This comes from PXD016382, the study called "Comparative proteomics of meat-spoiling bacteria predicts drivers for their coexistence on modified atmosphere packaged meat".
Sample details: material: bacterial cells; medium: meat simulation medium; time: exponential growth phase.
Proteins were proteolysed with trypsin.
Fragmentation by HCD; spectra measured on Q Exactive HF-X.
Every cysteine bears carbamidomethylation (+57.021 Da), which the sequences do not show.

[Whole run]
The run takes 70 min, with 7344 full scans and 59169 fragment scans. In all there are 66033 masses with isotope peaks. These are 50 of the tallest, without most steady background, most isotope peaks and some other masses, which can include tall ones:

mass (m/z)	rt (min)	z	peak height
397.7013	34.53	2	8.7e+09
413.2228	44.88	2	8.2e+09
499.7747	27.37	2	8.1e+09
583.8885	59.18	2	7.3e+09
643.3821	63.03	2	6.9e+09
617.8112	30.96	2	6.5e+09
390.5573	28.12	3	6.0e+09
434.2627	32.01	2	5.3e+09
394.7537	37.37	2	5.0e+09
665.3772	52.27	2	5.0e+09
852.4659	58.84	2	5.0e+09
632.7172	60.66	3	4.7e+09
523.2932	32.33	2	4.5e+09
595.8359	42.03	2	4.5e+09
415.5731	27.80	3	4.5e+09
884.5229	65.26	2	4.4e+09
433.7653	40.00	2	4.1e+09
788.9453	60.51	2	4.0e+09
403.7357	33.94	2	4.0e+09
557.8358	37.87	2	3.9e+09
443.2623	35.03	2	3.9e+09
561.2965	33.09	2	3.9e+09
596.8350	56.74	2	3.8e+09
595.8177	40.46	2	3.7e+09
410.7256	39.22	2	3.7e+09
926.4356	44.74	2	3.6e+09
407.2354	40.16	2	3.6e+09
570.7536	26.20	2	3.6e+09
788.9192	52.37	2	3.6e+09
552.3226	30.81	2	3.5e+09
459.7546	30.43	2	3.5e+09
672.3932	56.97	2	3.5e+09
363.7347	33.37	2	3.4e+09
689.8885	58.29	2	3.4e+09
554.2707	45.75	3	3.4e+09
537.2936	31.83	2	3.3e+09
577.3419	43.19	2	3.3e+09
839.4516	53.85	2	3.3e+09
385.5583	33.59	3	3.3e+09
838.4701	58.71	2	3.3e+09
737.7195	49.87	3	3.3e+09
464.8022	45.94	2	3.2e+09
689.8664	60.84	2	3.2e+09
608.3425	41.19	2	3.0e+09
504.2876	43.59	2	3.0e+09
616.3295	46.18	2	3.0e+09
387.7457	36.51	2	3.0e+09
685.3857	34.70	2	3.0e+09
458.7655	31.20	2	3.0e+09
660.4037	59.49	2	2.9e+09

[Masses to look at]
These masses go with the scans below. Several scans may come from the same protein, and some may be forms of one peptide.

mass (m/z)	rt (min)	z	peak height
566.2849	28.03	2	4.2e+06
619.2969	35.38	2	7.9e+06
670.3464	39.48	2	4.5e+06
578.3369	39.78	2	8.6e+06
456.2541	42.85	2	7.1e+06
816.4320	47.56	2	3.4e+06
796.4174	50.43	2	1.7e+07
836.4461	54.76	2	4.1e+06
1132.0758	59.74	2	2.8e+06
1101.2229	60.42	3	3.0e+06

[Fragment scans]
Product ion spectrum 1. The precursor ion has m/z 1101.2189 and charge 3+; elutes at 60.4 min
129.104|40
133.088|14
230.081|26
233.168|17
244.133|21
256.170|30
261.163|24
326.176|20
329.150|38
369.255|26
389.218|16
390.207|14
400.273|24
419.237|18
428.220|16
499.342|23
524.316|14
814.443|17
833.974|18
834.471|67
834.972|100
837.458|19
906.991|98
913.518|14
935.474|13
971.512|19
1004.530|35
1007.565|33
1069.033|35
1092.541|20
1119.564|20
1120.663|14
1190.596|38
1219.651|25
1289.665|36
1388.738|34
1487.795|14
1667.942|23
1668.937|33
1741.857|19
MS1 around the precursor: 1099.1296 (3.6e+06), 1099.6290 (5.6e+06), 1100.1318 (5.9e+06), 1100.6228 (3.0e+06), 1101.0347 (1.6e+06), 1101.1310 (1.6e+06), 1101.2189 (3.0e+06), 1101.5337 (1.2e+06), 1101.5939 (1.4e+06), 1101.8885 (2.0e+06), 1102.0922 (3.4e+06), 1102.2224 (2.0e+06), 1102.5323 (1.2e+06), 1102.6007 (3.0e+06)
Explained peaks: 129.104 -> y1-H2O; 329.150 -> b3; 1007.565 -> y9; 230.081 -> b2; 837.458 -> y7; 419.237 -> y7++; 389.218 -> y3; 428.220 -> b4
Candidate: DNVVFVEQYPAEKDETDAMLGITYALNQK
Confidence: toss-up, 60%
Alternative assignments: something else, toss-up, 40%
Probable second peptide in the scan: FLEPIDVVVADGFGEDVPRK (2+), giving 261.163 -> b2; 390.207 -> b3; 400.273 -> y3; 499.342 -> y4; 814.443 -> b7; 913.518 -> b8; 1004.530 -> y9; 1119.564 -> y10; 1190.596 -> y11; 1289.665 -> y12; 1388.738 -> y13

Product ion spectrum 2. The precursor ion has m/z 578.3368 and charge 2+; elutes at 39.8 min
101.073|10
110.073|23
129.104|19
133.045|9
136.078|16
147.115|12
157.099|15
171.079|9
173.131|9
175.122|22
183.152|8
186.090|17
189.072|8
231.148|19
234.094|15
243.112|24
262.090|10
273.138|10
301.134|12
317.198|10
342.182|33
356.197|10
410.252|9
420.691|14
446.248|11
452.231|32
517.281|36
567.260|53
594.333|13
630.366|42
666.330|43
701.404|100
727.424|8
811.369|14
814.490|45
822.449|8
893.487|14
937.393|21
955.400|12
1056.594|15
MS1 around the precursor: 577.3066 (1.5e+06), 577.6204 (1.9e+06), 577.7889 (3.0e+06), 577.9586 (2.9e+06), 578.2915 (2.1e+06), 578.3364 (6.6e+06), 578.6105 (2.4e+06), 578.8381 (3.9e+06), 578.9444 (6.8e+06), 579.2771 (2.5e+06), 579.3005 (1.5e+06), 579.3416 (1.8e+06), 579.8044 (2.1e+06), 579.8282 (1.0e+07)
Explained peaks: 701.404 -> y7; 814.490 -> y8; 630.366 -> y6; 517.281 -> y5; 342.182 -> b4; 243.112 -> int(GGQ); 175.122 -> y1; 129.104 -> a2; 186.090 -> int(GQ); 157.099 -> b2; 1056.594 -> y11; 893.487 -> b10-NH3; 101.073 -> Imm-Q; 356.197 -> int(GGQI); 317.198 -> y3; 822.449 -> b9-NH3
Candidate: VGGQIALAEAAR
Confidence: near certain, 99%
Alternative assignments: none found

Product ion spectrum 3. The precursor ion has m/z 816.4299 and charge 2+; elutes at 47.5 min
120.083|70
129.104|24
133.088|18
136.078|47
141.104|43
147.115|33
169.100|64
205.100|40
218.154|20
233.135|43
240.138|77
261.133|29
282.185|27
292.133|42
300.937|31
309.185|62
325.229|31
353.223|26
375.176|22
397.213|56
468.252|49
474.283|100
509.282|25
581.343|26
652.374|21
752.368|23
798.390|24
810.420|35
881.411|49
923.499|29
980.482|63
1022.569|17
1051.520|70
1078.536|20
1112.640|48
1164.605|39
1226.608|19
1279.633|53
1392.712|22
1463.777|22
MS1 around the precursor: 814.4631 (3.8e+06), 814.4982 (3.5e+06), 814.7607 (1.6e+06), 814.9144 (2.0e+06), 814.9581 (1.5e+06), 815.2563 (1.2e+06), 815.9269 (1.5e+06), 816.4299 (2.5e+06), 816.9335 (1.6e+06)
Explained peaks: 240.138 -> b3; 1051.520 -> y9; 169.100 -> b2; 980.482 -> y8; 397.213 -> int(PALD); 1279.633 -> y11; 468.252 -> b5; 881.411 -> y7; 136.078 -> Imm-Y; 141.104 -> a2; 292.133 -> int(YQ); 1164.605 -> y10; 147.115 -> y1; 325.229 -> a4; 282.185 -> int(PAL); 353.223 -> b4; 581.343 -> b6; 509.282 -> y4; 129.104 -> y1-H2O; 752.368 -> y6; 1392.712 -> y12; 652.374 -> b7; 218.154 -> y2
Candidate: APALDLAVEQDYQAK
Confidence: near certain, 99%
Alternative assignments: none found

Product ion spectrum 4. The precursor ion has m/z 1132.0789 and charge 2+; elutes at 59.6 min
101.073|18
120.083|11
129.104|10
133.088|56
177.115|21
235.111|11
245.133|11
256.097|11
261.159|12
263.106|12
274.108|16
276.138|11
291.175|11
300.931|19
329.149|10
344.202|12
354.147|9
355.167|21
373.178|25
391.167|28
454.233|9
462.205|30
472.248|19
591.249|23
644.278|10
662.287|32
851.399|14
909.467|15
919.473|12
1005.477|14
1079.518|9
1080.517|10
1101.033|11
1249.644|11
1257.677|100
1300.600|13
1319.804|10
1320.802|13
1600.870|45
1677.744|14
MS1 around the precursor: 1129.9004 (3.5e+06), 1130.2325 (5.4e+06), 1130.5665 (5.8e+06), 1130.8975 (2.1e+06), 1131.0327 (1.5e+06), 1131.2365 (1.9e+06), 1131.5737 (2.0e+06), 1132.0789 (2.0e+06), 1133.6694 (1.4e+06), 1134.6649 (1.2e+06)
Explained peaks: 1257.677 -> y11; 1600.870 -> y14; 662.287 -> b6; 462.205 -> b4; 391.167 -> b3; 591.249 -> b5; 101.073 -> Imm-Q; 1005.477 -> b9; 263.106 -> b2; 919.473 -> y8; 344.202 -> int(PFV); 245.133 -> int(PF); 120.083 -> Imm-F; 235.111 -> a2; 276.138 -> int(FQ); 329.149 -> int(QAE); 644.278 -> b6-H2O; 129.104 -> y1-H2O
Candidate: DFQAEAPFVPQITNAAQTWK isolated at M+1
Confidence: very likely, 90%
Alternative assignments: none found

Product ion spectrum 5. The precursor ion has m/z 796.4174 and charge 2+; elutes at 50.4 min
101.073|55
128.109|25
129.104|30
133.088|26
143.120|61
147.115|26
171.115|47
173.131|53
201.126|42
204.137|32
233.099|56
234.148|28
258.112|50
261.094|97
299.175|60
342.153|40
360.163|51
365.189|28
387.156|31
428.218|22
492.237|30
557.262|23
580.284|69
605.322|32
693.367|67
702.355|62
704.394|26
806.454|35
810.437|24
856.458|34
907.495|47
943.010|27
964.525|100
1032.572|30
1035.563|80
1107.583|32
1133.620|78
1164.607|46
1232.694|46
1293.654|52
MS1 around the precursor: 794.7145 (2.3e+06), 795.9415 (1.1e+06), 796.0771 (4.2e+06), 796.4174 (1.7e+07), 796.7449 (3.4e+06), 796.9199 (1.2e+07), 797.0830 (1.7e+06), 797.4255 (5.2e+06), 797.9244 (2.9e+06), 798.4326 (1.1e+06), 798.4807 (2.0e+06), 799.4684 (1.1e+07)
Explained peaks: 964.525 -> y9; 1035.563 -> y10; 580.284 -> y5; 693.367 -> y6; 702.355 -> y13-H2O++; 143.120 -> a2; 299.175 -> b3; 101.073 -> Imm-Q; 173.131 -> int(LS-CO); 1293.654 -> y12; 258.112 -> int(QE); 171.115 -> b2; 907.495 -> y8; 1164.607 -> y11; 201.126 -> int(LS); 806.454 -> y7; 387.156 -> int(QEE); 129.104 -> y1-H2O; 234.148 -> y2; 365.189 -> y3; 147.115 -> y1; 557.262 -> b5; 428.218 -> b4
Candidate: AVQEEAGTILSQMSK
Confidence: near certain, 99%
Alternative assignments: none found
Probable second peptide in the scan: EMVVTNTIVLTEDK (2+), giving 261.094 -> b2; 360.163 -> b3; 492.237 -> y4; 605.322 -> y5; 704.394 -> y6; 1032.572 -> y9; 1133.620 -> y10; 1232.694 -> y11

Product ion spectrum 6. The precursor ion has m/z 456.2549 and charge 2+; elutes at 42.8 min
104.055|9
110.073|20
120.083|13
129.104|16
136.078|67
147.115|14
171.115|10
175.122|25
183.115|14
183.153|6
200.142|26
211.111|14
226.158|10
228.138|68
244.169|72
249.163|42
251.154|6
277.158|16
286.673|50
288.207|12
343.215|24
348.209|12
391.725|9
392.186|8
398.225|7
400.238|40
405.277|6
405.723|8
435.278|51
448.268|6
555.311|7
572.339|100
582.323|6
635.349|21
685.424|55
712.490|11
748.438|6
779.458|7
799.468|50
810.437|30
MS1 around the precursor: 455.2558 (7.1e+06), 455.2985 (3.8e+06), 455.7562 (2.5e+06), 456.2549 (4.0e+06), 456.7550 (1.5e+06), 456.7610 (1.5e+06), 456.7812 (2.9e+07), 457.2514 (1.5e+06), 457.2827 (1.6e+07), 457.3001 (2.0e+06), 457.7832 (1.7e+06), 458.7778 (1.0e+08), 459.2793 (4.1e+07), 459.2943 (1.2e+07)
Explained peaks: 244.169 -> y2; 136.078 -> Imm-Y; 249.163 -> a2; 635.349 -> y5; 129.104 -> y1-H2O; 277.158 -> b2; 147.115 -> y1; 226.158 -> y2-H2O; 392.186 -> int(YLD); 748.438 -> y6
Candidate: YLYLDPK
Confidence: near certain, 98%
Alternative assignments: none found
Probable second peptide in the scan: INIHFIR (2+), giving 175.122 -> y1; 228.138 -> b2; 288.207 -> y2; 435.278 -> y3; 572.339 -> y4; 685.424 -> y5; 799.468 -> y6

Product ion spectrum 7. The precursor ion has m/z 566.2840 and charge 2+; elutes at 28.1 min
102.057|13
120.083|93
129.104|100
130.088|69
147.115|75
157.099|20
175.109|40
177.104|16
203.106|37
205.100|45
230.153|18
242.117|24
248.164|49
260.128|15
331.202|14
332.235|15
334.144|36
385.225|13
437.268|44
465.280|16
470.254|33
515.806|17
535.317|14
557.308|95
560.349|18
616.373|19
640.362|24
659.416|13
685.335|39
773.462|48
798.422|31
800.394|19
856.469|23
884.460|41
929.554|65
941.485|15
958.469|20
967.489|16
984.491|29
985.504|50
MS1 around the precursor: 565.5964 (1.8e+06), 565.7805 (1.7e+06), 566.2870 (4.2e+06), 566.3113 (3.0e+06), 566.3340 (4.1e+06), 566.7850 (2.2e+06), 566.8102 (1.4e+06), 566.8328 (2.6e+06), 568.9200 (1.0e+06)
Explained peaks: 129.104 -> y1-H2O; 120.083 -> Imm-F; 147.115 -> y1; 130.088 -> y1-NH3; 248.164 -> y2; 205.100 -> b2; 685.335 -> y6; 334.144 -> b3; 798.422 -> y7; 984.491 -> y9; 230.153 -> y2-H2O; 177.104 -> a2; 102.057 -> Imm-E; 385.225 -> y3
Candidate: FGEIDNAHTK
Confidence: near certain, 99%
Alternative assignments: none found
Probable second peptide in the scan: TTGVNVEVGKK (2+), giving 203.106 -> b2; 260.128 -> b3; 332.235 -> y3; 560.349 -> y5; 659.416 -> y6; 773.462 -> y7; 929.554 -> y9

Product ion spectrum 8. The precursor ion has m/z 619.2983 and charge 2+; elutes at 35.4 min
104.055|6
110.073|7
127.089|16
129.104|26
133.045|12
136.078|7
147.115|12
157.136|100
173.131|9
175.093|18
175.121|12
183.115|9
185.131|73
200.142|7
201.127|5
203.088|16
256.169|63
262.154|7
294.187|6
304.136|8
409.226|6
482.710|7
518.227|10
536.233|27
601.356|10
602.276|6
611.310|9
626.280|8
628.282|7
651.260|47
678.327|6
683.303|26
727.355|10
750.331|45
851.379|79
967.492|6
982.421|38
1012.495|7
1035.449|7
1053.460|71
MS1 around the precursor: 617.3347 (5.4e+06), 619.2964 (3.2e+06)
Explained peaks: 157.136 -> a2; 851.379 -> y7; 185.131 -> b2; 1053.460 -> y9; 256.169 -> b3; 651.260 -> y5; 750.331 -> y6; 982.421 -> y8; 536.233 -> y4; 175.093 -> int(AM-CO); 203.088 -> int(AM); 133.045 -> Imm-C(cam); 175.121 -> y1; 518.227 -> y9-H2O++; 173.131 -> int(TV-CO); 183.115 -> int(TV-H2O); 304.136 -> int(AMT); 1035.449 -> y9-H2O; 482.710 -> y8-H2O++; 262.154 -> y2; 104.055 -> Imm-M; 201.127 -> int(TV)
Candidate: AIAMTVDCNSR
Confidence: near certain, 99%
Alternative assignments: none found

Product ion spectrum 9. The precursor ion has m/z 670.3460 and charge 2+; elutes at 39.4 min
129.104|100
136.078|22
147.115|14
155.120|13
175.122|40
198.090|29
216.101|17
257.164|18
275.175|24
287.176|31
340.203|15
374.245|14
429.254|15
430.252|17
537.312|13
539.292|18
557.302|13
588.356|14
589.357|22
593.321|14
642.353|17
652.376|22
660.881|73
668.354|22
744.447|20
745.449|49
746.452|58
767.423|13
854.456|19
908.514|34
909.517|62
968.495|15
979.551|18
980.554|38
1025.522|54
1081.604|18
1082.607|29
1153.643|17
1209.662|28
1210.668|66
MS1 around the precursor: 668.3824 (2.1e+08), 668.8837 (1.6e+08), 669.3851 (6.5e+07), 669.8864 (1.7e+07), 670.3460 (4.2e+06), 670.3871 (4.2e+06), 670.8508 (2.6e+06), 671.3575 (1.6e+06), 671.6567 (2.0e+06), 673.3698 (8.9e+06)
Explained peaks: 129.104 -> y1-H2O; 1025.522 -> y10; 198.090 -> b3-H2O; 275.175 -> y3; 668.354 -> y6; 136.078 -> Imm-Y; 854.456 -> y8; 257.164 -> y3-H2O; 216.101 -> b3; 968.495 -> y9; 374.245 -> y4; 147.115 -> y1; 767.423 -> y7; 537.312 -> y5
Candidate: ASGVGNSVMYVGAK
Confidence: near certain, 99%
Alternative assignments: none found

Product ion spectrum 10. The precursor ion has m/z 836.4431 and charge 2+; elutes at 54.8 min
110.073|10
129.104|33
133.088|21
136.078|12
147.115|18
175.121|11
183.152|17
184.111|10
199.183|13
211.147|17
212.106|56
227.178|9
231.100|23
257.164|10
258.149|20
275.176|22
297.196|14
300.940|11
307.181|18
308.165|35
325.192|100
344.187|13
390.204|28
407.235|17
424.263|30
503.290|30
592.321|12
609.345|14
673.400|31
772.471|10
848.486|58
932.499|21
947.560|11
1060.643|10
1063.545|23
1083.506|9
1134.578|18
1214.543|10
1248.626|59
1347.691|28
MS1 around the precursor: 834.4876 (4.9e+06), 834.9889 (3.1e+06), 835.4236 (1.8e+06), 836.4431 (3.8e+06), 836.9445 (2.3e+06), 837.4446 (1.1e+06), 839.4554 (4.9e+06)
Explained peaks: 325.192 -> b3; 1248.626 -> y11; 212.106 -> b2; 308.165 -> b3-NH3; 129.104 -> y1-H2O; 673.400 -> y6; 503.290 -> y4; 424.263 -> b4; 1347.691 -> y12; 390.204 -> y3; 1063.545 -> y9; 275.176 -> y2; 932.499 -> y8; 258.149 -> y2-NH3; 1134.578 -> y10; 307.181 -> b3-H2O; 147.115 -> y1; 211.147 -> int(PL); 183.152 -> int(PL-CO); 407.235 -> b4-NH3; 609.345 -> b6; 297.196 -> a3; 199.183 -> int(II-CO); 592.321 -> b6-NH3; 772.471 -> y7; 184.111 -> a2; 257.164 -> y2-H2O; 227.178 -> int(II)
Candidate: NPLVNAMCVGIIDQK
Confidence: near certain, 99%
Alternative assignments: none found

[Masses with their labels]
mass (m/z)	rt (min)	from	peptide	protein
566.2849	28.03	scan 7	FGEIDNAHTK	purL
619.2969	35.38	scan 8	AIAMTVDCNSR	purL
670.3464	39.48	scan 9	ASGVGNSVMYVGAK	purL
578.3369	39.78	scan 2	VGGQIALAEAAR	purL
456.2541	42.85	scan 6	YLYLDPK	purL
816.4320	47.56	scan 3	APALDLAVEQDYQAK	purL
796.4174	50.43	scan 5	AVQEEAGTILSQMSK	Putative membrane protein containing permease domain (A0A2X0QIV9)
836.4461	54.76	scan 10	NPLVNAMCVGIIDQK	purL
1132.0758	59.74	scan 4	DFQAEAPFVPQITNAAQTWK isolated at M+1	purL
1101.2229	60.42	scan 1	DNVVFVEQYPAEKDETDAMLGITYALNQK (uncertain)	thiN, if the peptide is right

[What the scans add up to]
- Scans 2, 3, 4, 6, 7, 8, 9 and 10: 8 peptides of Phosphoribosylformylglycinamidine synthase subunit PurL (purL, A0A1D2LE28). These scans cover residues 139-148, 183-197, 204-217, 395-414, 459-488 and 609-623 of its 739 residues.